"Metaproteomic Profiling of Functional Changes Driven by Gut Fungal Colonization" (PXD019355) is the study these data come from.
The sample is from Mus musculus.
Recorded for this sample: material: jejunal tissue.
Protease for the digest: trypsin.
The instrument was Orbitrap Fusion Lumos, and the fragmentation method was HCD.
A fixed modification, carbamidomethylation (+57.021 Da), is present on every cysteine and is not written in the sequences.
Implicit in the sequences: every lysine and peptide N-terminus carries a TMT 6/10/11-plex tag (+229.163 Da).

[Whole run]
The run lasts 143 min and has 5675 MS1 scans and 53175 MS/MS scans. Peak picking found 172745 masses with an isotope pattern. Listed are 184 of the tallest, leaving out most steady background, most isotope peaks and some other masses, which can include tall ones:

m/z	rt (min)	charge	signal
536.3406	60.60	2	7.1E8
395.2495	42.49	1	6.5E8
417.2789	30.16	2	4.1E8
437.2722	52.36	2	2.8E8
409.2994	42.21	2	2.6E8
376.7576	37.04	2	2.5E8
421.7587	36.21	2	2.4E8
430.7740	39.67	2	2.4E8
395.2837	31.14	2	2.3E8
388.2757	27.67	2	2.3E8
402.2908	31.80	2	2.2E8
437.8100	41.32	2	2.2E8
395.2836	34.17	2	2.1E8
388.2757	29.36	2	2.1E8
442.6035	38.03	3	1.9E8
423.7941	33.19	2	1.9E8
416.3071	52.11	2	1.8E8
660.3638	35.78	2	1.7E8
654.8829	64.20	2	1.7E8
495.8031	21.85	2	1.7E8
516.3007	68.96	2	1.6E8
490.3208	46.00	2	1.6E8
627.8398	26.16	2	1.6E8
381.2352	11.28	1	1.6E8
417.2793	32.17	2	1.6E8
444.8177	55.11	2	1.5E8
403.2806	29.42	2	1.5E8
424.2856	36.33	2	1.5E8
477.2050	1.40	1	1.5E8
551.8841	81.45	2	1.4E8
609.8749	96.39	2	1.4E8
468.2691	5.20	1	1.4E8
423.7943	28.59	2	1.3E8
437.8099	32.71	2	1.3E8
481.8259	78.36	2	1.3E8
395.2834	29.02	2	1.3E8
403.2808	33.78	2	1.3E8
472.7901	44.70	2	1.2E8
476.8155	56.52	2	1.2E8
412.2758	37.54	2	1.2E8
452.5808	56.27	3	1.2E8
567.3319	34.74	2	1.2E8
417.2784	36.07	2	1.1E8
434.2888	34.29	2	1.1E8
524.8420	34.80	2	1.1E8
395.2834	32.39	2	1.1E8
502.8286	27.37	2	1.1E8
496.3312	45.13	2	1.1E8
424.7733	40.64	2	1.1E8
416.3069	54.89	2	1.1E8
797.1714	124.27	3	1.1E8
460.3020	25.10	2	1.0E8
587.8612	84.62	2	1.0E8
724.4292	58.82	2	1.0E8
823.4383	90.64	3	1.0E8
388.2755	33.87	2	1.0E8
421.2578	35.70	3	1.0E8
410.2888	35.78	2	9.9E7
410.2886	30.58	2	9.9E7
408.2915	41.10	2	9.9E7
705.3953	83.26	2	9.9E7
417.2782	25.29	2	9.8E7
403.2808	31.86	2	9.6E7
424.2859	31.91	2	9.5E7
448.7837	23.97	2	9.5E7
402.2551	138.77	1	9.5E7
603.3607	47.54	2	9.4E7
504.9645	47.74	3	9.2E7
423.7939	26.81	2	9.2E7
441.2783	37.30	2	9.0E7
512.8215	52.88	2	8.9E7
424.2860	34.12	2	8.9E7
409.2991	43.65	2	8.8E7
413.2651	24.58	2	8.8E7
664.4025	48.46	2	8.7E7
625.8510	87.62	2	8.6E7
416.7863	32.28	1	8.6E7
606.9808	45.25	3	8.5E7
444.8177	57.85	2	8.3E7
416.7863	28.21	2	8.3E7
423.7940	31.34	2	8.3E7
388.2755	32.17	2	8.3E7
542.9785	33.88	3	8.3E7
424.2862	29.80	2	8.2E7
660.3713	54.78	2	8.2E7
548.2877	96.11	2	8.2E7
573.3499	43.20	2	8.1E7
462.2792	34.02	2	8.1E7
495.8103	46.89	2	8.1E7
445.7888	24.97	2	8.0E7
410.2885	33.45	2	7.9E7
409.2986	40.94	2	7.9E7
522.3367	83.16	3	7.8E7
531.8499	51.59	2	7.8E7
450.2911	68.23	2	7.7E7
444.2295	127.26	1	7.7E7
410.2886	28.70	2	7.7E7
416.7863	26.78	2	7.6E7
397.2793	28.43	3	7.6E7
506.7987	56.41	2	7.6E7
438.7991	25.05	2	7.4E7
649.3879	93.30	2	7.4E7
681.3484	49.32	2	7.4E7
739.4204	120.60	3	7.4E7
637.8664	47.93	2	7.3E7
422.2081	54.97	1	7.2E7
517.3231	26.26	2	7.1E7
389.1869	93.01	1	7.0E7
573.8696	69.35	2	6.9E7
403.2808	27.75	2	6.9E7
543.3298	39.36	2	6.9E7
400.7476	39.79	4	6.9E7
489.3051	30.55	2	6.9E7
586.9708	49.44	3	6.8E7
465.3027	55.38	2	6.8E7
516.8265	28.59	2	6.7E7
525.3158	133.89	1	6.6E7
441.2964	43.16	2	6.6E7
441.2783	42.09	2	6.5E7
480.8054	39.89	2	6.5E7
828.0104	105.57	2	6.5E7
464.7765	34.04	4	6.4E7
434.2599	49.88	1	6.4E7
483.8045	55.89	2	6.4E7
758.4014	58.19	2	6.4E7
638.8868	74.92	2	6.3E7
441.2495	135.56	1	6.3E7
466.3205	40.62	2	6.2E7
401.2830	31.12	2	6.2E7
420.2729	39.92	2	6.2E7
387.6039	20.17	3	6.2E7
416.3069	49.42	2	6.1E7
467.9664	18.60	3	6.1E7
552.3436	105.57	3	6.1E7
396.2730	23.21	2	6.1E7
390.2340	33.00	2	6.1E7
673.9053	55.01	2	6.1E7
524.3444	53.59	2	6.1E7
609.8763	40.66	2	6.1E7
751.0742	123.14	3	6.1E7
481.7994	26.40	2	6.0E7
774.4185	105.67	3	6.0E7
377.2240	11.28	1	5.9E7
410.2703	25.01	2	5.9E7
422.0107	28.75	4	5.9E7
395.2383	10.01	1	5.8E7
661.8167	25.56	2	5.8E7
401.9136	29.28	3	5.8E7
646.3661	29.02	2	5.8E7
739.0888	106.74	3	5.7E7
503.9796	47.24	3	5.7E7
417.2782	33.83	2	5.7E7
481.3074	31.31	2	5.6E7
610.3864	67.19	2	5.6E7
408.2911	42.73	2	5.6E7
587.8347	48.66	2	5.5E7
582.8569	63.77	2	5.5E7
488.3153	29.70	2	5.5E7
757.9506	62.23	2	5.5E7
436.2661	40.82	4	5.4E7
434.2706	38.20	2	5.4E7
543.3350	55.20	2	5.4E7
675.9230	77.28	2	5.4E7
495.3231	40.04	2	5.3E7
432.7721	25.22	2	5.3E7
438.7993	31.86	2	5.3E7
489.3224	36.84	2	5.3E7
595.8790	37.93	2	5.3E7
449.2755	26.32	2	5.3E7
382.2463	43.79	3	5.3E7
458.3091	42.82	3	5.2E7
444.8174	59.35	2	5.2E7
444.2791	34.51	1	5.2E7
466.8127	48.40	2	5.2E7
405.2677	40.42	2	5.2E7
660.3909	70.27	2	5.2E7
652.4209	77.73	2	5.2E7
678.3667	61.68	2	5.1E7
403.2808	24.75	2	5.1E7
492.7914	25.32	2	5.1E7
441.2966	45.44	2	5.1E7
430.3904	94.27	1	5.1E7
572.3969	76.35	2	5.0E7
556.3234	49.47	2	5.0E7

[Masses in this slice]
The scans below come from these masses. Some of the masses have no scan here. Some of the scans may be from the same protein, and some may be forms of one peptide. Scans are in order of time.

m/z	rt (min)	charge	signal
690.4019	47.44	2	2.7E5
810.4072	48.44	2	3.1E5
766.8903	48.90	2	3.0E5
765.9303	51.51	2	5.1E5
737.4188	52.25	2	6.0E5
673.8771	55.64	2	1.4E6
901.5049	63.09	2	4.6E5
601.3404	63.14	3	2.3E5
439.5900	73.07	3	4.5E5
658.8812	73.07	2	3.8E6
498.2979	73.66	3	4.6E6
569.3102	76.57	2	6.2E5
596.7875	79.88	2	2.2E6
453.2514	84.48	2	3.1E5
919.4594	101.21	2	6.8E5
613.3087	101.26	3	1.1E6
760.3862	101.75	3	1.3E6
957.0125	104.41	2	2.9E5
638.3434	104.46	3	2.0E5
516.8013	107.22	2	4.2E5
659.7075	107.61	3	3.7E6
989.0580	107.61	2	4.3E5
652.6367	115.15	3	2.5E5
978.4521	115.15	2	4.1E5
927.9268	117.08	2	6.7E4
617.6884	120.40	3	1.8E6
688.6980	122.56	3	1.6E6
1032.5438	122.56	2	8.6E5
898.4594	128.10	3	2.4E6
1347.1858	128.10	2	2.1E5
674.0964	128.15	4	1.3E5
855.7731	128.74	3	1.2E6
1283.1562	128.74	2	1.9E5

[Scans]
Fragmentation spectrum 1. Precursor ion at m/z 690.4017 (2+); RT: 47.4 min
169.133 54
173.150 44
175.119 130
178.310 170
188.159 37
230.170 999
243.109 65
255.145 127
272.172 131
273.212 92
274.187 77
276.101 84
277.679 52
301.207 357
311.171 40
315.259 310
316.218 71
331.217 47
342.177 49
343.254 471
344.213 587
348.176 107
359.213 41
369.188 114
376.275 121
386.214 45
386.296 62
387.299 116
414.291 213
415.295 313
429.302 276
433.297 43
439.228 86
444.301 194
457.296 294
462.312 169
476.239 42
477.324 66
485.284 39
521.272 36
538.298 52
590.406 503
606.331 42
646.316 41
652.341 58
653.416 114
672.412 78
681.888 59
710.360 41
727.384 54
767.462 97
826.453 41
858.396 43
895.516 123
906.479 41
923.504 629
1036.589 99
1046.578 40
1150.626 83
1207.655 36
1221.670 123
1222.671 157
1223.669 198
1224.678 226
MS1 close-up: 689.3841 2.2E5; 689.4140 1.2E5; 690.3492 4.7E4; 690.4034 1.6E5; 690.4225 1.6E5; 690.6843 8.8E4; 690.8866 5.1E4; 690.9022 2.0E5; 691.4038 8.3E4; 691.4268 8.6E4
Likeliest peptide: NIPVNQVNPR
Confidence: 0.99
Source protein: Sodium/potassium-transporting ATPase subunit alpha-1 (Atp1a1, Q8VDN2)
Labelled peaks: y1 at 175.119 | tag ion at 230.170 | y2-NH3 at 255.145 | y2 at 272.172 | internal PVN at 311.171 | a1 at 316.218 | internal VNQ at 342.177 | b1 at 344.213 | y3-NH3 at 369.188 | y3 at 386.214 | a2 at 429.302 | internal PVNQ at 439.228 | b2 at 457.296 | y4 at 485.284 | internal PVNQV at 538.298 | internal PVNQVN at 652.341 | b4 at 653.416 | precursor-NH3 2+ at 681.888 | y6-NH3 at 710.360 | y6 at 727.384 | b5 at 767.462 | y7 at 826.453 | b6 at 895.516 | y8-NH3 at 906.479 | y8 at 923.504 | y9 at 1036.589

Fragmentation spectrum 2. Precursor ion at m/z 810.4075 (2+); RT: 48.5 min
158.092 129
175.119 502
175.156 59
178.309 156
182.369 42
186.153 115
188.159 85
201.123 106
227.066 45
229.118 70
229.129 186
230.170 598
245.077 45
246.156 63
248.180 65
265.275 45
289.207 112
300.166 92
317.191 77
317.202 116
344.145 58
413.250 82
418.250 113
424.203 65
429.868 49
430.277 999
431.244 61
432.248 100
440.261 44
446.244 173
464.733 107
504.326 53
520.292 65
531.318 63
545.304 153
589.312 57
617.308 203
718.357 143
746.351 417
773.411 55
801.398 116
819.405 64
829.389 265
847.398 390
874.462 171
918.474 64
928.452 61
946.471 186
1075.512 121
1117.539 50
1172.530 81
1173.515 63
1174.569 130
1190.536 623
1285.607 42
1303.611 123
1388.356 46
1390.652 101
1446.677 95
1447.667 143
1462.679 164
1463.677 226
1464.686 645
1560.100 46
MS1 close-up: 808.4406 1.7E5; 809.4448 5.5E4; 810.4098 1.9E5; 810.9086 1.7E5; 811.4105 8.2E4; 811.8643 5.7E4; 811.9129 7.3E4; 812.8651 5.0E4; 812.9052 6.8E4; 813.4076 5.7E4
Likeliest peptide: SEGNETVEDIAAR
Confidence: 0.99
Source protein: Sodium/potassium-transporting ATPase subunit alpha-1 (Atp1a1, Q8VDN2) (or a close relative)
Labelled peaks: y1-NH3 at 158.092 | y1 at 175.119 | internal TV at 201.123 | internal ED-H2O at 227.066 | internal VE at 229.118 | y2-NH3 at 229.129 | tag ion at 230.170 | internal ED at 245.077 | y2 at 246.156 | a1 at 289.207 | y3-NH3 at 300.166 | y3 at 317.191 | b1 at 317.202 | internal VED at 344.145 | y4-NH3 at 413.250 | a2 at 418.250 | y4 at 430.277 | b2 at 446.244 | y5 at 545.304 | a4 at 589.312 | b4 at 617.308 | a5 at 718.357 | b5 at 746.351 | y7 at 773.411 | precursor-H2O 2+ at 801.398 | a6 at 819.405 | b6-H2O at 829.389 | b6 at 847.398 | y8 at 874.462 | a7 at 918.474 | b7-H2O at 928.452 | b7 at 946.471 | b8 at 1075.512 | y10 at 1117.539 | b9-H2O at 1172.530 | b9-NH3 at 1173.515 | y11 at 1174.569 | b9 at 1190.536 | b10-H2O at 1285.607 | b10 at 1303.611

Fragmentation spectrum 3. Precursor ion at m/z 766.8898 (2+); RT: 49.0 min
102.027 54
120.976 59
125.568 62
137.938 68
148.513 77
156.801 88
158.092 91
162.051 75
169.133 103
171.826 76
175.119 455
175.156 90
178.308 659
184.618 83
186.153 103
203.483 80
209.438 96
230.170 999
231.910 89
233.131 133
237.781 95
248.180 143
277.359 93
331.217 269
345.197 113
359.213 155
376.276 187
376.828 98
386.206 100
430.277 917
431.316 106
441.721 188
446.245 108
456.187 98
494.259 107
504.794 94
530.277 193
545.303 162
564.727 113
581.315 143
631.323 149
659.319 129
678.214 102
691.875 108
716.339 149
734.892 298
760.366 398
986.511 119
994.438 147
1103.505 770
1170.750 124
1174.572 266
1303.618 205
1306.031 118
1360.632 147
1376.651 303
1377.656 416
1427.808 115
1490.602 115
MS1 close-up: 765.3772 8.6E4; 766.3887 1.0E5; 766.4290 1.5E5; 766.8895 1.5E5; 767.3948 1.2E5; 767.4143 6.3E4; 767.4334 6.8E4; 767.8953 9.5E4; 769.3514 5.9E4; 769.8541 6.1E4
Against scan 2, the neutral mass is about 87.04 Da lighter. The peaks in common include scan 2's y1, y4, y5 and y11. Moved by the same mass: that scan's b2 to 359.213 (b1 here), b4 to 530.277 (b3 here), b5 to 659.319 (b4 here), b6 to 760.366 (b5 here), b9 to 1103.505 (b8 here).
Likeliest peptide: EGNETVEDIAAR
Confidence: 0.99
Source protein: Sodium/potassium-transporting ATPase subunit alpha-1 (Atp1a1, Q8VDN2) (or a close relative)
Labelled peaks: y1-NH3 at 158.092 | y1 at 175.119 | tag ion at 230.170 | a1 at 331.217 | b1 at 359.213 | y4 at 430.277 | b3 at 530.277 | y5 at 545.303 | a4 at 631.323 | b4 at 659.319 | b5 at 760.366 | b8 at 1103.505 | y11 at 1174.572

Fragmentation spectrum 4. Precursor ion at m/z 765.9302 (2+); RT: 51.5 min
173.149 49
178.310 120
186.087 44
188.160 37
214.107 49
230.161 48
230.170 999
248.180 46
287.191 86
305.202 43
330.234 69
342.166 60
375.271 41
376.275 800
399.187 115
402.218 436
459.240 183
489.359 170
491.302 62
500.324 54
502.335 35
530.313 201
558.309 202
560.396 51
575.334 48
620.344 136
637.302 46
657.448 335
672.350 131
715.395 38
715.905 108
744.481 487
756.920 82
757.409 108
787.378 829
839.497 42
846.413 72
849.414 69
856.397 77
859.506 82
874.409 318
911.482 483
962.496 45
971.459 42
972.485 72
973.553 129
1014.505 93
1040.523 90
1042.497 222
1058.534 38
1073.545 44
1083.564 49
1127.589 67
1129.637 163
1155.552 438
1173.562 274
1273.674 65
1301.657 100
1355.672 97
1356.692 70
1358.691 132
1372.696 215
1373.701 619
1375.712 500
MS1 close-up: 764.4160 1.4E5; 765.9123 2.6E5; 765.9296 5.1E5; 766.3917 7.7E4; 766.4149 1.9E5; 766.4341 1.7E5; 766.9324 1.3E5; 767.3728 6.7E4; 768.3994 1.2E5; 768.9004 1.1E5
Likeliest peptide: GDGVNDSPALK
Confidence: 0.99
Source protein: Sodium/potassium-transporting ATPase subunit alpha-1 (Atp1a1, Q8VDN2) (or a close relative)
Labelled peaks: tag ion at 230.170 | b1 at 287.191 | y1 at 376.275 | b2 at 402.218 | b3 at 459.240 | y2 at 489.359 | a4 at 530.313 | b4 at 558.309 | y3 at 560.396 | y4 at 657.448 | b5 at 672.350 | y5 at 744.481 | precursor-H2O 2+ at 756.920 | precursor-NH3 2+ at 757.409 | b6 at 787.378 | a7 at 846.413 | b7-H2O at 856.397 | y6 at 859.506 | b7 at 874.409 | b8 at 971.459 | y7 at 973.553 | a9 at 1014.505 | b9 at 1042.497 | y9 at 1129.637

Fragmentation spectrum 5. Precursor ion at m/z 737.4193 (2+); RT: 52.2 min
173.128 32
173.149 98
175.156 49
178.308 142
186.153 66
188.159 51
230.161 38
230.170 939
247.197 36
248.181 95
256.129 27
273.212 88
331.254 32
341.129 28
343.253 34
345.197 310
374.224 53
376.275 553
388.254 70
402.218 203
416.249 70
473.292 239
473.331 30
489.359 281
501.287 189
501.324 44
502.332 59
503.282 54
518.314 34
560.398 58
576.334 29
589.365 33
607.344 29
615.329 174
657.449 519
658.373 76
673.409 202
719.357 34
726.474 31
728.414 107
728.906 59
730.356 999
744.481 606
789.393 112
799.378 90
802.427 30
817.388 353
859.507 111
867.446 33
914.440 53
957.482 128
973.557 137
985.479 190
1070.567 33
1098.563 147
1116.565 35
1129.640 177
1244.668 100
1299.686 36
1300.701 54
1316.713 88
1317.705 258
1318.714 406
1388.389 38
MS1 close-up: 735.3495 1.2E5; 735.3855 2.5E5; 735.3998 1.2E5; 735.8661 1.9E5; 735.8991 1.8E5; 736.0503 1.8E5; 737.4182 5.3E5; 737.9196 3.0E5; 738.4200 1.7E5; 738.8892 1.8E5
Against scan 4, the neutral mass is about 57.02 Da lighter. Shared peaks include scan 4's y1, y2, y3, y4, y5, y6, y7 and y9. Shifted by that mass: scan 4's b2 to 345.197 (b1 here), b3 to 402.218 (b2 here), b4 to 501.287 (b3 here), b5 to 615.329 (b4 here), b6 to 730.356 (b5 here).
Likeliest peptide: DGVNDSPALK
Confidence: 0.99
Source protein: Sodium/potassium-transporting ATPase subunit alpha-1 (Atp1a1, Q8VDN2) (or a close relative)
Labelled peaks: tag ion at 230.170 | internal SPA at 256.129 | b1 at 345.197 | a2 at 374.224 | y1 at 376.275 | b2 at 402.218 | a3 at 473.292 | y2 at 489.359 | b3 at 501.287 | y3 at 560.398 | b4 at 615.329 | y4 at 657.449 | y5-H2O at 726.474 | precursor-H2O 2+ at 728.414 | precursor-NH3 2+ at 728.906 | b5 at 730.356 | y5 at 744.481 | a6 at 789.393 | b6-H2O at 799.378 | b6 at 817.388 | y6 at 859.507 | b7 at 914.440 | a8 at 957.482 | y7 at 973.557 | b8 at 985.479 | a9 at 1070.567 | b9 at 1098.563 | y9 at 1129.640

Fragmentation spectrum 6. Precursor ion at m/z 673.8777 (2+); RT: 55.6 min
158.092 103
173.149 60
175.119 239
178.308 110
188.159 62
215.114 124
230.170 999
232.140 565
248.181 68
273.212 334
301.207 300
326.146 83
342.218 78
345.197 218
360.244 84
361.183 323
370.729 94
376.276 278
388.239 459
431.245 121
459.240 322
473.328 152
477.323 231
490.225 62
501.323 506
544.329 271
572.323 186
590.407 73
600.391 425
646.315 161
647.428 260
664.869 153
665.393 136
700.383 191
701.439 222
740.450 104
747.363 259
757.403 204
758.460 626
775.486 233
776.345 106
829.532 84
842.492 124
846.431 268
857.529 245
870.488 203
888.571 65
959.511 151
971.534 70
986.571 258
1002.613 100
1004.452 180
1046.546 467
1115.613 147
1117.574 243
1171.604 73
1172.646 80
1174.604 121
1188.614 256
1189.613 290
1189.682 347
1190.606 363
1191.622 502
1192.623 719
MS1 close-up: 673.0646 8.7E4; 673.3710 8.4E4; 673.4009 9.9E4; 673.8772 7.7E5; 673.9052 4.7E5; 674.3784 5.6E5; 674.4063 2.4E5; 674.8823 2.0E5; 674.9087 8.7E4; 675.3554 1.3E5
Likeliest peptide: ASIVTGVEEGR
Confidence: 0.99
Source protein: Sodium/potassium-transporting ATPase subunit alpha-1 (Atp1a1, Q8VDN2) (or a close relative)
Labelled peaks: y1-NH3 at 158.092 | y1 at 175.119 | y2-NH3 at 215.114 | tag ion at 230.170 | y2 at 232.140 | a1 at 273.212 | b1 at 301.207 | a2 at 360.244 | y3 at 361.183 | b2 at 388.239 | a3 at 473.328 | y4 at 490.225 | b3 at 501.323 | b4 at 600.391 | y6 at 646.315 | precursor-H2O 2+ at 664.869 | b5 at 701.439 | b6-H2O at 740.450 | y7 at 747.363 | b6 at 758.460 | a7 at 829.532 | y8 at 846.431 | b7 at 857.529 | y9 at 959.511 | b8 at 986.571 | y10 at 1046.546 | b9 at 1115.613

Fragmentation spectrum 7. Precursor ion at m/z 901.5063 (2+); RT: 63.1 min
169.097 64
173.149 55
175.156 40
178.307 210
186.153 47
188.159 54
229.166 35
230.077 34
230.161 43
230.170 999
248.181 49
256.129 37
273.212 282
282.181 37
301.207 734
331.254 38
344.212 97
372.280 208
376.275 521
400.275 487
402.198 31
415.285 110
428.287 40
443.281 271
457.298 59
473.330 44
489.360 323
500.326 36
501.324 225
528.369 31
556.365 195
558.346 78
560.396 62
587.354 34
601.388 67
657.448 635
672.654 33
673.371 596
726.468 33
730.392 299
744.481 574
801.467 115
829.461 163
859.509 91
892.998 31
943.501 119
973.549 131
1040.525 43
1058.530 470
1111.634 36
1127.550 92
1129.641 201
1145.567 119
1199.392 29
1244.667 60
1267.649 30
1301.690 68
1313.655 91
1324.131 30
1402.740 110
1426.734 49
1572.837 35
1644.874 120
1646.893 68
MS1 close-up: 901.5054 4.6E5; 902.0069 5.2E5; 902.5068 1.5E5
Relative to scan 4, the neutral mass is about 271.15 Da heavier. The peaks in common include that scan's y1, y2, y3, y4, y5, y6, y7 and y9. Moved by the same mass: that scan's b1 to 558.346 (b4 here), b2 to 673.371 (b5 here), b3 to 730.392 (b6 here), b4 to 829.461 (b7 here), b5 to 943.501 (b8 here).
Likeliest peptide: AVTGDGVNDSPALK
Confidence: 0.99
Source protein: Sodium/potassium-transporting ATPase subunit alpha-1 (Atp1a1, Q8VDN2) (or a close relative)
Labelled peaks: internal PA at 169.097 | internal ND at 230.077 | tag ion at 230.170 | internal SPA at 256.129 | a1 at 273.212 | internal PAL at 282.181 | b1 at 301.207 | a2 at 372.280 | y1 at 376.275 | b2 at 400.275 | a3 at 473.330 | y2 at 489.360 | b3 at 501.324 | b4 at 558.346 | y3 at 560.396 | y4 at 657.448 | b5 at 673.371 | y5-H2O at 726.468 | b6 at 730.392 | y5 at 744.481 | a7 at 801.467 | b7 at 829.461 | y6 at 859.509 | precursor-NH3 2+ at 892.998 | b8 at 943.501 | y7 at 973.549 | b9-H2O at 1040.525 | b9 at 1058.530 | y9-H2O at 1111.634 | b10-H2O at 1127.550 | y9 at 1129.641 | b10 at 1145.567 | y10 at 1244.667 | y11 at 1301.690 | b12 at 1313.655 | y12 at 1402.740 | b13 at 1426.734

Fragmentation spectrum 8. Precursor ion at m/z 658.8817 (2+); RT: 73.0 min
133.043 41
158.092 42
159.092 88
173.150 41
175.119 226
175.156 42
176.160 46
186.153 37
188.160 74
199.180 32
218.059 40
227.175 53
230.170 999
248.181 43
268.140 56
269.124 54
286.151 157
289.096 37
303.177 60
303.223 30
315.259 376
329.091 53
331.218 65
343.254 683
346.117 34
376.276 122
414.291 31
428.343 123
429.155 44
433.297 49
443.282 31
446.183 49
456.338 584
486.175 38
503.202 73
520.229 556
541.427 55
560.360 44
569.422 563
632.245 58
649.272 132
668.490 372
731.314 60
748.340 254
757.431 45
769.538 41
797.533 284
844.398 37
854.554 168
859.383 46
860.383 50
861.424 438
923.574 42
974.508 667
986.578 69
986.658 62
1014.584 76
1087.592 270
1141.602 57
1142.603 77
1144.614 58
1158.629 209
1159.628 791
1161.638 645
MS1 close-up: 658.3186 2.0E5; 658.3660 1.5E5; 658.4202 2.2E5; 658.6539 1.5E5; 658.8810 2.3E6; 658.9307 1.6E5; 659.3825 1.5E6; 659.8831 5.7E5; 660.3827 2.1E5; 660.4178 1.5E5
Likeliest peptide: LIIVEGCQR
Confidence: 0.99
Source protein: Sodium/potassium-transporting ATPase subunit alpha-1 (Atp1a1, Q8VDN2) (or a close relative)
Labelled peaks: immonium C(cam) at 133.043 | y1-NH3 at 158.092 | y1 at 175.119 | internal II-CO at 199.180 | internal GC at 218.059 | internal II at 227.175 | tag ion at 230.170 | y2-NH3 at 286.151 | internal CQ at 289.096 | y2 at 303.177 | a1 at 315.259 | b1 at 343.254 | internal GCQ at 346.117 | a2 at 428.343 | y3-NH3 at 446.183 | b2 at 456.338 | y4-NH3 at 503.202 | y4 at 520.229 | a3 at 541.427 | b3 at 569.422 | y5-NH3 at 632.245 | y5 at 649.272 | b4 at 668.490 | y6-NH3 at 731.314 | y6 at 748.340 | a5 at 769.538 | b5 at 797.533 | y7-NH3 at 844.398 | b6 at 854.554 | y7 at 861.424 | y8 at 974.508 | b7 at 1014.584

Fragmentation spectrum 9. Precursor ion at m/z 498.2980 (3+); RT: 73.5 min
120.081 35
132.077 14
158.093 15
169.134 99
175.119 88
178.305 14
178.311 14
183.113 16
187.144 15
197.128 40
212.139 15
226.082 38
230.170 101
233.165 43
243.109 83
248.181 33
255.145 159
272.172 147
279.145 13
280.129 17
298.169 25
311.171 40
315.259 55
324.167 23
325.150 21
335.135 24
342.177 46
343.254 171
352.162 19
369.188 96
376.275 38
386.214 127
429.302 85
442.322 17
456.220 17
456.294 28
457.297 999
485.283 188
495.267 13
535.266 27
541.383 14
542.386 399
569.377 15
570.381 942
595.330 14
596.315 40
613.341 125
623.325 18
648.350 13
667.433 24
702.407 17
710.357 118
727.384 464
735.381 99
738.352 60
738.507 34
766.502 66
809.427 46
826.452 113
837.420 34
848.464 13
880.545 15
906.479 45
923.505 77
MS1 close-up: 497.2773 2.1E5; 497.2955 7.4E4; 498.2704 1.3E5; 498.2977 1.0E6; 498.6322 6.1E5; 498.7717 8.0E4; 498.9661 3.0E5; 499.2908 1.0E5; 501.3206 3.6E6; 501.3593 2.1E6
Against scan 1, this peptide measures about 113.08 Da heavier. Recurring here: that scan's y1, y2, y3, y4, y6, y7 and y8. Moved by the same mass: scan 1's b1 to 457.297 (b2 here), b2 to 570.381 (b3 here), b4 to 766.502 (b5 here), b5 to 880.545 (b6 here).
Likeliest peptide: LNIPVNQVNPR
Confidence: 0.99
Source protein: Sodium/potassium-transporting ATPase subunit alpha-1 (Atp1a1, Q8VDN2)
Labelled peaks: y1-NH3 at 158.093 | internal PV-CO at 169.134 | y1 at 175.119 | internal PV at 197.128 | tag ion at 230.170 | internal NQ at 243.109 | y2-NH3 at 255.145 | y2 at 272.172 | internal PVN at 311.171 | a1 at 315.259 | internal VNQ at 342.177 | b1 at 343.254 | y3-NH3 at 369.188 | y3 at 386.214 | a2 at 429.302 | internal NQVN at 456.220 | b2 at 457.297 | y4 at 485.283 | a3 at 542.386 | b3 at 570.381 | y5-NH3 at 596.315 | y5 at 613.341 | b4 at 667.433 | y6-NH3 at 710.357 | y6 at 727.384 | a5 at 738.507 | b5 at 766.502 | y7-NH3 at 809.427 | y7 at 826.452 | b6 at 880.545 | y8-NH3 at 906.479 | y8 at 923.505

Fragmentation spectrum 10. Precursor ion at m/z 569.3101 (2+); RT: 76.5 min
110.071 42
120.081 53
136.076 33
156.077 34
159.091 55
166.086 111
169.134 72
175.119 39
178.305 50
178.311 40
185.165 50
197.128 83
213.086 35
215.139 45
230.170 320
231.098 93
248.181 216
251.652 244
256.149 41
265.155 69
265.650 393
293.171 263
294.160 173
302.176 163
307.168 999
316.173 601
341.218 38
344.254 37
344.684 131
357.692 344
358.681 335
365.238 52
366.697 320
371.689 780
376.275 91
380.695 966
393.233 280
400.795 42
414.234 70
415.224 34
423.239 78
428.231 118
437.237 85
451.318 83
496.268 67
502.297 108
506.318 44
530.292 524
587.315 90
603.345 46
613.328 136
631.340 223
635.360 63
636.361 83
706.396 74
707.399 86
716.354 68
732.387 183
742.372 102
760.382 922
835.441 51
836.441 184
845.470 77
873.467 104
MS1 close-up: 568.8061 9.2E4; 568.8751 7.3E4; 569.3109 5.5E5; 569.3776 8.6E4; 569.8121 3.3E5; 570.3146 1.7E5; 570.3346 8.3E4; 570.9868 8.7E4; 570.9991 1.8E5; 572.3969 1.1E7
Likeliest peptide: YHTEIVF
Confidence: 0.98
Source protein: Sodium/potassium-transporting ATPase subunit alpha-1 (Atp1a1, Q8VDN2)
Labelled peaks: immonium H at 110.071 | immonium F at 120.081 | immonium Y at 136.076 | y1 at 166.086 | internal TE-H2O at 213.086 | tag ion at 230.170 | internal TE at 231.098 | y2 at 265.155 | a1 at 365.238 | b4-H2O 2+ at 371.689 | b4 2+ at 380.695 | b1 at 393.233 | b5-H2O 2+ at 428.231 | b5 2+ at 437.237 | a2 at 502.297 | b2 at 530.292 | a3 at 603.345 | b3-H2O at 613.328 | b3 at 631.340 | a4 at 732.387 | b4-H2O at 742.372 | b4 at 760.382 | a5 at 845.470 | b5 at 873.467

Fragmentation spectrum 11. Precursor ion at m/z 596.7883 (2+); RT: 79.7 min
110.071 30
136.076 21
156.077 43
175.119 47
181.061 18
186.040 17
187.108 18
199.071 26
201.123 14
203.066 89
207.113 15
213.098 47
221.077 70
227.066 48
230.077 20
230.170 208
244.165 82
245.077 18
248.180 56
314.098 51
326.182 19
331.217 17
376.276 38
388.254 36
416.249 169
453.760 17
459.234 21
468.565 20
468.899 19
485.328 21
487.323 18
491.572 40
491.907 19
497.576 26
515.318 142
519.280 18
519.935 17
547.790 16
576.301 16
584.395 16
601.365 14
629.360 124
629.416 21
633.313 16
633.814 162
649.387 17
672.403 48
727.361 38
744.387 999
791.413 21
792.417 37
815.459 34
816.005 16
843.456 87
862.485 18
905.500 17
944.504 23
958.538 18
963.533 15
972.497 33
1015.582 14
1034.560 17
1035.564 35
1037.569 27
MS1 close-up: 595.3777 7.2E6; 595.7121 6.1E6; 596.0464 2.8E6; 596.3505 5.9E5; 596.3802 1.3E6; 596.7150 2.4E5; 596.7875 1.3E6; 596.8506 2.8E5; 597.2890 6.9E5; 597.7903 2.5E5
Likeliest peptide: WVNDVEDS
Confidence: 0.98
Source protein: Sodium/potassium-transporting ATPase subunit alpha-1 (Atp1a1, Q8VDN2)
Labelled peaks: y2-H2O at 203.066 | y2 at 221.077 | internal ED-H2O at 227.066 | internal ND at 230.077 | tag ion at 230.170 | internal ED at 245.077 | a1 at 388.254 | b1 at 416.249 | a2 at 487.323 | b2 at 515.318 | a3 at 601.365 | b3 at 629.360 | b4-NH3 at 727.361 | b4 at 744.387 | a5 at 815.459 | b5 at 843.456 | a6 at 944.504 | b6 at 972.497

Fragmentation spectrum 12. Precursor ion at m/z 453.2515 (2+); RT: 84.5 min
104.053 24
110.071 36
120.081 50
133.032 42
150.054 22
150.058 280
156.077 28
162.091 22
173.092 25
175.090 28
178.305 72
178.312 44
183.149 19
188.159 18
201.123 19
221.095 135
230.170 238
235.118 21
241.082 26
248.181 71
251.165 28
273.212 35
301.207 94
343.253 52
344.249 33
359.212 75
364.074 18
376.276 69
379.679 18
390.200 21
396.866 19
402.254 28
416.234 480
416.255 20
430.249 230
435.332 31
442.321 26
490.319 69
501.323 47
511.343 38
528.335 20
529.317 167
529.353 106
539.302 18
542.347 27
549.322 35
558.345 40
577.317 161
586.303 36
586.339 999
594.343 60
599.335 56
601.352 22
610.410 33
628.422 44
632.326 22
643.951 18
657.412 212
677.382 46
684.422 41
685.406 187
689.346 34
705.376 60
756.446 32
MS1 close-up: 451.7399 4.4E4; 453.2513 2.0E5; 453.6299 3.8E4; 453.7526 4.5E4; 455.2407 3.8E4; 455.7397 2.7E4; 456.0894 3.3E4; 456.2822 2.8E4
Likeliest peptide: ADIGVAM
Confidence: 0.98
Source protein: Sodium/potassium-transporting ATPase subunit alpha-1 (Atp1a1, Q8VDN2) (or a close relative)
Labelled peaks: immonium M at 104.053 | y1 at 150.058 | y2 at 221.095 | tag ion at 230.170 | a1 at 273.212 | b1 at 301.207 | b2 at 416.234 | a3 at 501.323 | b3 at 529.317 | a4 at 558.345 | b4 at 586.339 | a5 at 657.412 | b5 at 685.406 | b6 at 756.446

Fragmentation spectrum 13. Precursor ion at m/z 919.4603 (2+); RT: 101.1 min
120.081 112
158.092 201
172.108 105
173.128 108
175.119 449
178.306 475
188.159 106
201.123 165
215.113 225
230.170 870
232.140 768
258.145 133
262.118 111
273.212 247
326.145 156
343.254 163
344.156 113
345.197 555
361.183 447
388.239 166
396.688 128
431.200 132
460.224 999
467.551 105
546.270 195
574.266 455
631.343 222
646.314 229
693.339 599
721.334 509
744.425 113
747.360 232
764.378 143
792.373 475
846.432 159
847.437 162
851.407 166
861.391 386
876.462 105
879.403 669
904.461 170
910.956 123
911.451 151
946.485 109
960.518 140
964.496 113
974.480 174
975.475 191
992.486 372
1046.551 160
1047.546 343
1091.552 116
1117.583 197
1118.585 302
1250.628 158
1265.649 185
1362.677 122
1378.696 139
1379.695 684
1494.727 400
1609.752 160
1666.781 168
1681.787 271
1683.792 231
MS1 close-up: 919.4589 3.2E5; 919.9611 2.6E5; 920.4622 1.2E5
Against scan 6, this peptide measures about 491.17 Da heavier. The peaks in common include that scan's y1, y2, y3, y6, y7, y8 and y10. Shifted by that mass: scan 6's b1 to 792.373 (b5 here), b2 to 879.403 (b6 here), b3 to 992.486 (b7 here), b4 to 1091.552 (b8 here).
Likeliest peptide: DDNFASIVTGVEEGR
Confidence: 0.99
Source protein: Sodium/potassium-transporting ATPase subunit alpha-1 (Atp1a1, Q8VDN2) (or a close relative)
Labelled peaks: immonium F at 120.081 | y1-NH3 at 158.092 | internal SI-CO at 173.128 | y1 at 175.119 | internal SI at 201.123 | y2-NH3 at 215.113 | tag ion at 230.170 | y2 at 232.140 | internal VTG at 258.145 | internal NF at 262.118 | y3-NH3 at 344.156 | b1 at 345.197 | y3 at 361.183 | b2 at 460.224 | a3 at 546.270 | b3 at 574.266 | y6 at 646.314 | a4 at 693.339 | b4 at 721.334 | y7 at 747.360 | a5 at 764.378 | b5 at 792.373 | y8 at 846.432 | y8 isotope at 847.437 | a6 at 851.407 | b6-H2O at 861.391 | b6 at 879.403 | a7 at 964.496 | b7-H2O at 974.480 | b7-H2O isotope at 975.475 | b7 at 992.486 | y10 at 1046.551 | b8 at 1091.552 | y11 at 1117.583 | y13 at 1378.696

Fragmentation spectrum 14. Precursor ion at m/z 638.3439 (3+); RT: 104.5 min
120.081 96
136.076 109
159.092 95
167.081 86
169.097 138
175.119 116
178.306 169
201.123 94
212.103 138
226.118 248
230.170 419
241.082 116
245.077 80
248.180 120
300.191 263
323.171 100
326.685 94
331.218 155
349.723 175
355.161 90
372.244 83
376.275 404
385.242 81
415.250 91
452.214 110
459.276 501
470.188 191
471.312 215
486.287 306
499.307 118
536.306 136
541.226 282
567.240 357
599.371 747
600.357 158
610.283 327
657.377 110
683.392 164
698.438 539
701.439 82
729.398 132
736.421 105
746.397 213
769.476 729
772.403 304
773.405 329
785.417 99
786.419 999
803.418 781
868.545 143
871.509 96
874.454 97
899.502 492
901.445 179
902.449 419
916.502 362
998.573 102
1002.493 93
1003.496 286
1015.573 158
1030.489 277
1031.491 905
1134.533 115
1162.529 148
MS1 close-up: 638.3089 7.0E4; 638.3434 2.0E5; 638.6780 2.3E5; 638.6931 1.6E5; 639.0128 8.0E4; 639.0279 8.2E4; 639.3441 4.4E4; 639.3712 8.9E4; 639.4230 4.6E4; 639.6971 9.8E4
Likeliest peptide: QGAIVAVTGDGVNDSPAL
Confidence: 0.90
Source protein: Sodium/potassium-transporting ATPase subunit alpha-1 (Atp1a1, Q8VDN2) (or a close relative)
Labelled peaks: tag ion at 230.170 | y3 at 300.191 | b2 at 415.250 | b3 at 486.287 | b4 at 599.371 | b5 at 698.438 | b6 at 769.476 | b7 at 868.545

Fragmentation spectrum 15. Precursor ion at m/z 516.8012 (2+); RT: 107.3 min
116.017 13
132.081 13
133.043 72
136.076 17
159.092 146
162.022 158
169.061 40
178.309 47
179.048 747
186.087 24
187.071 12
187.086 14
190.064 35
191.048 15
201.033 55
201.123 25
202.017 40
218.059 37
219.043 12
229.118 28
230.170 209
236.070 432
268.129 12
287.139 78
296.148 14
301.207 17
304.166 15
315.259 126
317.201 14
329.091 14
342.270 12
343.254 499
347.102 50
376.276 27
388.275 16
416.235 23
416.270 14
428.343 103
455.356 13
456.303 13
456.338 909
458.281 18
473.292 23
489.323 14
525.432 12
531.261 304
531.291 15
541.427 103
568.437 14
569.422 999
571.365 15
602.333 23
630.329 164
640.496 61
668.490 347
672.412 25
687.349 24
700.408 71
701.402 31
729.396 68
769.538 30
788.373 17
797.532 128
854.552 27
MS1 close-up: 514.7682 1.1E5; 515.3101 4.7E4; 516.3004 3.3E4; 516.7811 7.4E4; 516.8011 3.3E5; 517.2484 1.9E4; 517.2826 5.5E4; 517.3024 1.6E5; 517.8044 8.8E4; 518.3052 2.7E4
Compared with scan 8, this peptide measures about 284.16 Da lighter. The peaks in common include scan 8's b1, b2, b3, b4, b5 and b6. Moved by the same mass: scan 8's y4 to 236.070 (y2 here).
Likeliest peptide: LIIVEGC
Confidence: 0.99
Source protein: Sodium/potassium-transporting ATPase subunit alpha-1 (Atp1a1, Q8VDN2) (or a close relative)
Labelled peaks: immonium C(cam) at 133.043 | internal EG-H2O at 169.061 | y1 at 179.048 | internal EG at 187.071 | internal VE-CO at 201.123 | y2-H2O at 218.059 | internal VE at 229.118 | tag ion at 230.170 | y2 at 236.070 | a1 at 315.259 | b1 at 343.254 | y3-H2O at 347.102 | a2 at 428.343 | b2 at 456.338 | a3 at 541.427 | b3 at 569.422 | a4 at 640.496 | b4 at 668.490 | a5 at 769.538 | b5 at 797.532 | b6 at 854.552

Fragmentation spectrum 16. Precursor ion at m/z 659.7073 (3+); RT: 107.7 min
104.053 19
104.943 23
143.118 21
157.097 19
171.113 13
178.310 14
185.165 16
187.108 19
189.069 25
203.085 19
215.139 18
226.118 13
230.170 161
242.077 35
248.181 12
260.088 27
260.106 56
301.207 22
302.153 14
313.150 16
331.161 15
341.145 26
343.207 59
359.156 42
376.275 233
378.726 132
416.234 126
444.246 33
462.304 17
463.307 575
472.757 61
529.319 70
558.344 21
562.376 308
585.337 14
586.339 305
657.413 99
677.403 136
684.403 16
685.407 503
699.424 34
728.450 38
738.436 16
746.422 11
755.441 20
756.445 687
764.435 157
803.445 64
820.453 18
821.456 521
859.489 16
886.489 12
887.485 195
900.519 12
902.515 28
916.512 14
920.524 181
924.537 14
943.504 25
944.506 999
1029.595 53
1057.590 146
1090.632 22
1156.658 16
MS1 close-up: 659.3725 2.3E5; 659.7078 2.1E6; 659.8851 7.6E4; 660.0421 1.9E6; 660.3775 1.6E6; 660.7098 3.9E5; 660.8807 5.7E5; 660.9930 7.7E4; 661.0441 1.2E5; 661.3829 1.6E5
Relative to scan 12, the neutral mass is about 1071.61 Da heavier. The peaks in common include that scan's b1, b2, b3, b4, b5 and b6.
Likeliest peptide: ADIGVAMGIVGSDVSK
Confidence: 0.99
Source protein: Sodium/potassium-transporting ATPase subunit alpha-1 (Atp1a1, Q8VDN2)
Labelled peaks: immonium M at 104.053 | internal IG-CO at 143.118 | internal GV at 157.097 | internal IG at 171.113 | internal VS at 187.108 | internal MG at 189.069 | internal AM at 203.085 | tag ion at 230.170 | internal GSD-H2O at 242.077 | internal GSD at 260.088 | internal AMG at 260.106 | b1 at 301.207 | internal VAM at 302.153 | internal VGSD at 359.156 | y1 at 376.275 | b2 at 416.234 | y2 at 463.307 | b3 at 529.319 | a4 at 558.344 | y3 at 562.376 | b4 at 586.339 | a5 at 657.413 | y4 at 677.403 | b5 at 685.407 | a6 at 728.450 | b6-H2O at 738.436 | y5-H2O at 746.422 | b6 at 756.445 | y5 at 764.435 | y6-H2O at 803.445 | y6 at 821.456 | a7 at 859.489 | b7 at 887.485 | y7-H2O at 902.515 | a8 at 916.512 | y7 at 920.524 | b8 at 944.506 | a9 at 1029.595 | b9 at 1057.590 | y9 at 1090.632 | b10 at 1156.658

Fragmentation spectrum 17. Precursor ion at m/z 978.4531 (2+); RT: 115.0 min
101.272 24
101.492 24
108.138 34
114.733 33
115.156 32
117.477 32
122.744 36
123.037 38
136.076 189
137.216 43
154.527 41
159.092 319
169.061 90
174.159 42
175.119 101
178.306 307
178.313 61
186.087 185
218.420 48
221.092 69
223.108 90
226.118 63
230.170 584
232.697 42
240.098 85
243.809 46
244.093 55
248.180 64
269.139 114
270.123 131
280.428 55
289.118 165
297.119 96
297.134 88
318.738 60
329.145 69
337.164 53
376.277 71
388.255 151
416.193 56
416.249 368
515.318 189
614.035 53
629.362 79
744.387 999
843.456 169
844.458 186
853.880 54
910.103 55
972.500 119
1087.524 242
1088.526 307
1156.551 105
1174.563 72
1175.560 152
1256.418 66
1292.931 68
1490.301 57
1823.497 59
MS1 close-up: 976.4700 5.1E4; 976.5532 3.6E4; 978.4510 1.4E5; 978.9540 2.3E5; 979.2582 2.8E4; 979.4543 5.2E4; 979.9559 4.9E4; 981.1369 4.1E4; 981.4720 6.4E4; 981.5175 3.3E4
Against scan 11, this peptide measures about 763.33 Da heavier. Shared peaks include that scan's b1, b2, b3, b4, b5 and b6.
Likeliest peptide: WVNDVEDSYGQQWT
Confidence: 0.99
Source protein: Sodium/potassium-transporting ATPase subunit alpha-1 (Atp1a1, Q8VDN2)
Labelled peaks: immonium Y at 136.076 | immonium W at 159.092 | internal GQ at 186.087 | internal YG at 221.092 | tag ion at 230.170 | internal VND at 329.145 | a1 at 388.255 | y3-H2O at 416.193 | b1 at 416.249 | b2 at 515.318 | b3 at 629.362 | b4 at 744.387 | b5 at 843.456 | b6 at 972.500 | b7 at 1087.524 | b7 isotope at 1088.526 | b8-H2O at 1156.551 | b8 at 1174.563

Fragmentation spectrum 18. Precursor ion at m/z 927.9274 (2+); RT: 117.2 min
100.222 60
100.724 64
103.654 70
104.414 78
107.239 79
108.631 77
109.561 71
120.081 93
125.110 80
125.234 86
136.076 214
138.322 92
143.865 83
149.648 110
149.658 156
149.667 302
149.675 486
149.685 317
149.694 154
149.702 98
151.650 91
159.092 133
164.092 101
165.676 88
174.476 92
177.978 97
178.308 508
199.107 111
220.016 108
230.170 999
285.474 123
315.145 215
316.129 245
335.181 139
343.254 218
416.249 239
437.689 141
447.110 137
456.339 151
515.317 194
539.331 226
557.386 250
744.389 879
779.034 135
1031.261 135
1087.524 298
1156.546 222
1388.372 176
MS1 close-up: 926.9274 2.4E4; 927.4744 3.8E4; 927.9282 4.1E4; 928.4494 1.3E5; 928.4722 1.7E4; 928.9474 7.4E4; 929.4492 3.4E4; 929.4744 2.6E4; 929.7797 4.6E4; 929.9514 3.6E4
Against scan 17, the neutral mass is about 101.05 Da lighter. The peaks in common include scan 17's b1, b2, b4 and b7.
Likeliest peptide: WVNDVEDSYGQQW
Confidence: 0.70
Alternative assignments: none of these (confidence 0.30)
Source protein: Sodium/potassium-transporting ATPase subunit alpha-1 (Atp1a1, Q8VDN2), if the peptide is right
Labelled peaks: immonium Y at 136.076 | immonium W at 159.092 | tag ion at 230.170 | y2-H2O at 315.145 | y2-NH3 at 316.129 | b1 at 416.249 | b2 at 515.317 | b4 at 744.389 | b7 at 1087.524 | b8-H2O at 1156.546

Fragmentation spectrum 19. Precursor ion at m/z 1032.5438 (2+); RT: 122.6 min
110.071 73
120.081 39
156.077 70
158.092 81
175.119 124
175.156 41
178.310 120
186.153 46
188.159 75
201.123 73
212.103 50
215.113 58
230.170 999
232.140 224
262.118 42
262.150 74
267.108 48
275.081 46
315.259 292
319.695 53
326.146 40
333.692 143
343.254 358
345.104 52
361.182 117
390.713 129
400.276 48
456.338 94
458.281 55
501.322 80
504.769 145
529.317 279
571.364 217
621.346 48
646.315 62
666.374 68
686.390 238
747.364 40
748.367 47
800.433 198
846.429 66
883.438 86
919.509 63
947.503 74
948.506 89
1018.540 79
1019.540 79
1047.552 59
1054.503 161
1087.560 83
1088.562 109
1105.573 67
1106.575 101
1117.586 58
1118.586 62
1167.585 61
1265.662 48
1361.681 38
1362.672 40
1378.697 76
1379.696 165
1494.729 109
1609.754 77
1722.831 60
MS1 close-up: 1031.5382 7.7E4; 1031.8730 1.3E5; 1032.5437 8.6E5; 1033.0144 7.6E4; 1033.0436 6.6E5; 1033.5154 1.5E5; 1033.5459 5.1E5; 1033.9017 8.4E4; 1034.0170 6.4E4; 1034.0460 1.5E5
Relative to scan 13, the neutral mass is about 226.17 Da heavier. Shared peaks include scan 13's y1, y2, y3, y6, y7, y8, y11 and y13. Moved by the same mass: that scan's b1 to 571.364 (b3 here), b2 to 686.390 (b4 here), b3 to 800.433 (b5 here), b4 to 947.503 (b6 here), b5 to 1018.540 (b7 here).
Likeliest peptide: LLDDNFASIVTGVEEGR
Confidence: 0.99
Source protein: Sodium/potassium-transporting ATPase subunit alpha-1 (Atp1a1, Q8VDN2) (or a close relative)
Labelled peaks: immonium F at 120.081 | y1-NH3 at 158.092 | y1 at 175.119 | y2-NH3 at 215.113 | tag ion at 230.170 | y2 at 232.140 | a1 at 315.259 | b1 at 343.254 | internal DDN at 345.104 | y3 at 361.182 | b2 at 456.338 | b3 at 571.364 | y6 at 646.315 | b4 at 686.390 | y7 at 747.364 | b5 at 800.433 | y8 at 846.429 | a6 at 919.509 | b6 at 947.503 | b7 at 1018.540 | b7 isotope at 1019.540 | b8-H2O at 1087.560 | b8-H2O isotope at 1088.562 | b8 at 1105.573 | y11 at 1117.586 | y11 isotope at 1118.586 | y13 at 1378.697

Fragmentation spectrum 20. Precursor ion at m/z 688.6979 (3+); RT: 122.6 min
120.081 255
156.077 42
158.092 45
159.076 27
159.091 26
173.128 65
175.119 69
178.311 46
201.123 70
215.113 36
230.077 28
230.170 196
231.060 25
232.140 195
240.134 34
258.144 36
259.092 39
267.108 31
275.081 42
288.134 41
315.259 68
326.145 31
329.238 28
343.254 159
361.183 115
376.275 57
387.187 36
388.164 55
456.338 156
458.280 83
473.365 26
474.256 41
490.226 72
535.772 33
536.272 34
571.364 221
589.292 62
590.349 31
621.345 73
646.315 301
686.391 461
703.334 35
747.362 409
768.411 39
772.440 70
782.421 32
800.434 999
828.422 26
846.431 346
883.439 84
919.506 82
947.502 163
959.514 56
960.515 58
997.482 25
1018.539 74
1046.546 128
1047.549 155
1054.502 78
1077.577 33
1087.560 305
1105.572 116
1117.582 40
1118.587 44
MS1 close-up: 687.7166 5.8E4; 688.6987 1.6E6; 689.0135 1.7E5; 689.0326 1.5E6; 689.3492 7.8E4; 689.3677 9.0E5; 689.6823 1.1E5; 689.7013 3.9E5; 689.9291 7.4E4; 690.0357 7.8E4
Same neutral mass as scan 19, in a different charge state and at about the same time. Shared peaks include scan 19's b8, y1, y2, y3, y6, y7, y8 and y11.
Likeliest peptide: LLDDNFASIVTGVEEGR
Confidence: 0.99
Source protein: Sodium/potassium-transporting ATPase subunit alpha-1 (Atp1a1, Q8VDN2) (or a close relative)
Labelled peaks: immonium F at 120.081 | y1-NH3 at 158.092 | internal AS at 159.076 | internal SI-CO at 173.128 | y1 at 175.119 | internal SI at 201.123 | y2-NH3 at 215.113 | internal DN at 230.077 | tag ion at 230.170 | internal DD at 231.060 | y2 at 232.140 | internal VTG-H2O at 240.134 | internal VTG at 258.144 | internal EE at 259.092 | a1 at 315.259 | b1 at 343.254 | y3 at 361.183 | internal TGVE at 387.187 | b2 at 456.338 | y4 at 490.226 | b3 at 571.364 | y5 at 589.292 | y6 at 646.315 | b4 at 686.391 | y7 at 747.362 | a5 at 772.440 | b5-H2O at 782.421 | b5 at 800.434 | y8-H2O at 828.422 | y8 at 846.431 | a6 at 919.506 | b6 at 947.502 | y9 at 959.514 | y9 isotope at 960.515 | b7 at 1018.539 | y10 at 1046.546 | y10 isotope at 1047.549 | a8 at 1077.577 | b8-H2O at 1087.560 | b8 at 1105.572 | y11 at 1117.582 | y11 isotope at 1118.587

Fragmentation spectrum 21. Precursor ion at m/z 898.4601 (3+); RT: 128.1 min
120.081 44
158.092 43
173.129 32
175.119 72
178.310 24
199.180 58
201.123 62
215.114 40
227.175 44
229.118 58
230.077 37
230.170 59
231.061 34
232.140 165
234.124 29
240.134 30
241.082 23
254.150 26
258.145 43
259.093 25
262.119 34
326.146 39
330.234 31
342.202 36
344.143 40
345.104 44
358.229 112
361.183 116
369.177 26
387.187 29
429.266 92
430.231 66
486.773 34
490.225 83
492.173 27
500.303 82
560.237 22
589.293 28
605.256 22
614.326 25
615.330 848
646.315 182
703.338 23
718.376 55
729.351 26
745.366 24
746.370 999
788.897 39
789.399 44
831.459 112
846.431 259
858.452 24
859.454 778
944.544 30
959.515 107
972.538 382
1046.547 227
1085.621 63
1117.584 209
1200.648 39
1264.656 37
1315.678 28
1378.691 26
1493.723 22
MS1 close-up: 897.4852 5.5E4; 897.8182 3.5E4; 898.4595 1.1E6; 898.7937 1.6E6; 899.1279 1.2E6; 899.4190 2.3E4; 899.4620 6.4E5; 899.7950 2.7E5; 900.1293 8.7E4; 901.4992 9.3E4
Against scan 19, this peptide measures about 629.29 Da heavier. Shared peaks include scan 19's y1, y2, y3, y6, y8, y11 and y13. Shifted by that mass: scan 19's b1 to 972.538 (b7 here), b2 to 1085.621 (b8 here), b3 to 1200.648 (b9 here), b4 to 1315.678 (b10 here).
Likeliest peptide: QAADMILLDDNFASIVTGVEEGR
Confidence: 0.99
Source protein: Sodium/potassium-transporting ATPase subunit alpha-1 (Atp1a1, Q8VDN2) (or a close relative)
Labelled peaks: immonium F at 120.081 | y1-NH3 at 158.092 | internal SI-CO at 173.129 | y1 at 175.119 | internal IL-CO at 199.180 | internal SI at 201.123 | y2-NH3 at 215.114 | internal IL at 227.175 | internal LD at 229.118 | internal DN at 230.077 | tag ion at 230.170 | internal DD at 231.061 | y2 at 232.140 | internal NF-CO at 234.124 | internal VTG-H2O at 240.134 | internal EE-H2O at 241.082 | internal VTG at 258.145 | internal EE at 259.093 | internal NF at 262.119 | a1 at 330.234 | internal LLD at 342.202 | internal LDD at 344.143 | internal DDN at 345.104 | b1 at 358.229 | y3 at 361.183 | internal TGVE at 387.187 | b2 at 429.266 | y4 at 490.225 | internal DDNF at 492.173 | b3 at 500.303 | y5 at 589.293 | b4 at 615.330 | y6 at 646.315 | a5 at 718.376 | b5 at 746.370 | a6 at 831.459 | y8 at 846.431 | b6 at 859.454 | a7 at 944.544 | y9 at 959.515 | b7 at 972.538 | y10 at 1046.547 | b8 at 1085.621 | y11 at 1117.584 | b9 at 1200.648 | y12 at 1264.656 | b10 at 1315.678 | y13 at 1378.691 | y14 at 1493.723

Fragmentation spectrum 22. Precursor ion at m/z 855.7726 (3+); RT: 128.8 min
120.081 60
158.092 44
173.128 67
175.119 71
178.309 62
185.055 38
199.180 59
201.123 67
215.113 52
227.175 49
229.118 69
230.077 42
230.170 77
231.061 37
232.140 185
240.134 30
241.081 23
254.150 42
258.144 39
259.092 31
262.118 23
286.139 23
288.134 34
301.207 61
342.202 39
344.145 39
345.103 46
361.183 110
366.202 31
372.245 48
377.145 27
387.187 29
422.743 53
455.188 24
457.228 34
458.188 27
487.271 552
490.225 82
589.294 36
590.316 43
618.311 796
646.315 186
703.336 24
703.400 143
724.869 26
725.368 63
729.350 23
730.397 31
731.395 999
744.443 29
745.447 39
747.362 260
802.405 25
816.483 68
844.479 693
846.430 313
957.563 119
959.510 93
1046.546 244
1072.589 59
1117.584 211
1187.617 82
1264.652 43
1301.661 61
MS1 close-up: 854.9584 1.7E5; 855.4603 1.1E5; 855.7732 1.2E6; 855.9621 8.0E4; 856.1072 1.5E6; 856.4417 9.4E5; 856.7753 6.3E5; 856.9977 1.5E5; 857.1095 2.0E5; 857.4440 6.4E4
Compared with scan 21, this peptide measures about 128.06 Da lighter. Recurring here: scan 21's y4, y5, y6, y8, y9, y10, y11 and y12. Shifted by that mass: scan 21's b2 to 301.207 (b1 here), b3 to 372.245 (b2 here), b4 to 487.271 (b3 here), b5 to 618.311 (b4 here), b6 to 731.395 (b5 here).
Likeliest peptide: AADMILLDDNFASIVTGVEEGR
Confidence: 0.99
Source protein: Sodium/potassium-transporting ATPase subunit alpha-1 (Atp1a1, Q8VDN2) (or a close relative)
Labelled peaks: immonium F at 120.081 | y1-NH3 at 158.092 | internal SI-CO at 173.128 | y1 at 175.119 | internal IL-CO at 199.180 | internal SI at 201.123 | y2-NH3 at 215.113 | internal IL at 227.175 | internal LD at 229.118 | internal DN at 230.077 | tag ion at 230.170 | internal DD at 231.061 | y2 at 232.140 | internal VTG-H2O at 240.134 | internal EE-H2O at 241.081 | internal VTG at 258.144 | internal EE at 259.092 | internal NF at 262.118 | internal GVE at 286.139 | b1 at 301.207 | internal LLD at 342.202 | internal LDD at 344.145 | internal DDN at 345.103 | y3 at 361.183 | b2 at 372.245 | internal DNF at 377.145 | internal TGVE at 387.187 | internal LLDD at 457.228 | internal LDDN at 458.188 | b3 at 487.271 | y4 at 490.225 | y5 at 589.294 | a4 at 590.316 | b4 at 618.311 | y6 at 646.315 | a5 at 703.400 | y7-H2O at 729.350 | b5 at 731.395 | y7 at 747.362 | a6 at 816.483 | b6 at 844.479 | y8 at 846.430 | b7 at 957.563 | y9 at 959.510 | y10 at 1046.546 | b8 at 1072.589 | y11 at 1117.584 | b9 at 1187.617 | y12 at 1264.652 | b10 at 1301.661

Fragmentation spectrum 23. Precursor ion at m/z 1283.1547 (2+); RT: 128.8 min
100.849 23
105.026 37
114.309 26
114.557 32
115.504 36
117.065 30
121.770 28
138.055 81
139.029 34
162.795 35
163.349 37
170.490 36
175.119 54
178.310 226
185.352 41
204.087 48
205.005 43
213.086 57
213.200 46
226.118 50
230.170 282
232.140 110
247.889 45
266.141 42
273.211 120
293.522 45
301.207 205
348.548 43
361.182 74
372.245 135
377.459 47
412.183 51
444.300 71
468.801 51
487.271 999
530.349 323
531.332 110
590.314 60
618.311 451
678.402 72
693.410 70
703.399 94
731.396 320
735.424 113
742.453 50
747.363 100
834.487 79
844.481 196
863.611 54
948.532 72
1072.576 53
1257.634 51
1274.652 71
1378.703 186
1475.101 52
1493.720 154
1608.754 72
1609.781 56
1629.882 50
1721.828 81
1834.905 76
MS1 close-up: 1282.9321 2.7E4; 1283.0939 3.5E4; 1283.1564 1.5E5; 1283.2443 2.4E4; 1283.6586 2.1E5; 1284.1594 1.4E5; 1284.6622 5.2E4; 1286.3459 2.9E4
The same neutral mass as scan 22, in a different charge state and at about the same time. Shared peaks include that scan's b3, b4, b5, b6, y1, y2, y3 and y7.
Likeliest peptide: AADMILLDDNFASIVTGVEEGR
Confidence: 0.99
Source protein: Sodium/potassium-transporting ATPase subunit alpha-1 (Atp1a1, Q8VDN2) (or a close relative)
Labelled peaks: y1 at 175.119 | tag ion at 230.170 | y2 at 232.140 | a1 at 273.211 | b1 at 301.207 | y3 at 361.182 | b2 at 372.245 | b3 at 487.271 | a4 at 590.314 | b4 at 618.311 | a5 at 703.399 | b5 at 731.396 | y7 at 747.363 | b6 at 844.481 | precursor-NH3 2+ at 1274.652 | y13 at 1378.703 | y14 at 1493.720 | y15 at 1608.754 | y16 at 1721.828 | y17 at 1834.905

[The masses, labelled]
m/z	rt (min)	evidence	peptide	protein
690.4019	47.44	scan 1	NIPVNQVNPR	Atp1a1
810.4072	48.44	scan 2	SEGNETVEDIAAR	Atp1a1 (or a close relative)
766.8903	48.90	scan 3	EGNETVEDIAAR	Atp1a1 (or a close relative)
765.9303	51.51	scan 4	GDGVNDSPALK	Atp1a1 (or a close relative)
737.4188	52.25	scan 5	DGVNDSPALK	Atp1a1 (or a close relative)
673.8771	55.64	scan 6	ASIVTGVEEGR	Atp1a1 (or a close relative)
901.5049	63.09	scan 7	AVTGDGVNDSPALK	Atp1a1 (or a close relative)
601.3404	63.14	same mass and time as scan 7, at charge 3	AVTGDGVNDSPALK	Atp1a1 (or a close relative)
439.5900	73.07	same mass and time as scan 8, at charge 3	LIIVEGCQR	Atp1a1 (or a close relative)
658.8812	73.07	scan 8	LIIVEGCQR	Atp1a1 (or a close relative)
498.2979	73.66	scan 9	LNIPVNQVNPR	Atp1a1
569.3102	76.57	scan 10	YHTEIVF	Atp1a1
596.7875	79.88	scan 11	WVNDVEDS	Atp1a1
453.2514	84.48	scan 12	ADIGVAM	Atp1a1 (or a close relative)
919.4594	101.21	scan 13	DDNFASIVTGVEEGR	Atp1a1 (or a close relative)
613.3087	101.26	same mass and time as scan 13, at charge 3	DDNFASIVTGVEEGR	Atp1a1 (or a close relative)
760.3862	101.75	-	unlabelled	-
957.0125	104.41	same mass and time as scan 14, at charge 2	QGAIVAVTGDGVNDSPAL	Atp1a1 (or a close relative)
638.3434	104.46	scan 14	QGAIVAVTGDGVNDSPAL	Atp1a1 (or a close relative)
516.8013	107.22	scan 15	LIIVEGC	Atp1a1 (or a close relative)
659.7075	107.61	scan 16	ADIGVAMGIVGSDVSK	Atp1a1
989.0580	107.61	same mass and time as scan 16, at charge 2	ADIGVAMGIVGSDVSK	Atp1a1
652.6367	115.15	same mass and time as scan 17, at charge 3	WVNDVEDSYGQQWT	Atp1a1
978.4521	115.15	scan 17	WVNDVEDSYGQQWT	Atp1a1
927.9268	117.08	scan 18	WVNDVEDSYGQQW (uncertain)	Atp1a1, if the peptide is right
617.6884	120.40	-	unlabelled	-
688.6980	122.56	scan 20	LLDDNFASIVTGVEEGR	Atp1a1 (or a close relative)
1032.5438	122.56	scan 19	LLDDNFASIVTGVEEGR	Atp1a1 (or a close relative)
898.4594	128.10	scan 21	QAADMILLDDNFASIVTGVEEGR	Atp1a1 (or a close relative)
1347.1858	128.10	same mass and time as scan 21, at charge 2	QAADMILLDDNFASIVTGVEEGR	Atp1a1 (or a close relative)
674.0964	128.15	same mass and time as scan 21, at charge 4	QAADMILLDDNFASIVTGVEEGR	Atp1a1 (or a close relative)
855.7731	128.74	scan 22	AADMILLDDNFASIVTGVEEGR	Atp1a1 (or a close relative)
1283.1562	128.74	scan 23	AADMILLDDNFASIVTGVEEGR	Atp1a1 (or a close relative)

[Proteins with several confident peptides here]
- Scans 1, 2, 3, 4, 5, 6, 7, 8, 9, 10, 11, 12, 13, 14, 15, 16, 17, 19, 20, 21, 22 and 23: 20 peptides of Sodium/potassium-transporting ATPase subunit alpha-1 (Atp1a1, Q8VDN2). These scans cover residues 635-658, 684-690, 699-726, 728-766 and 894-907 of its 1023 residues. 14 of the peptides could also come from a close relative. Scan 18 may belong here too.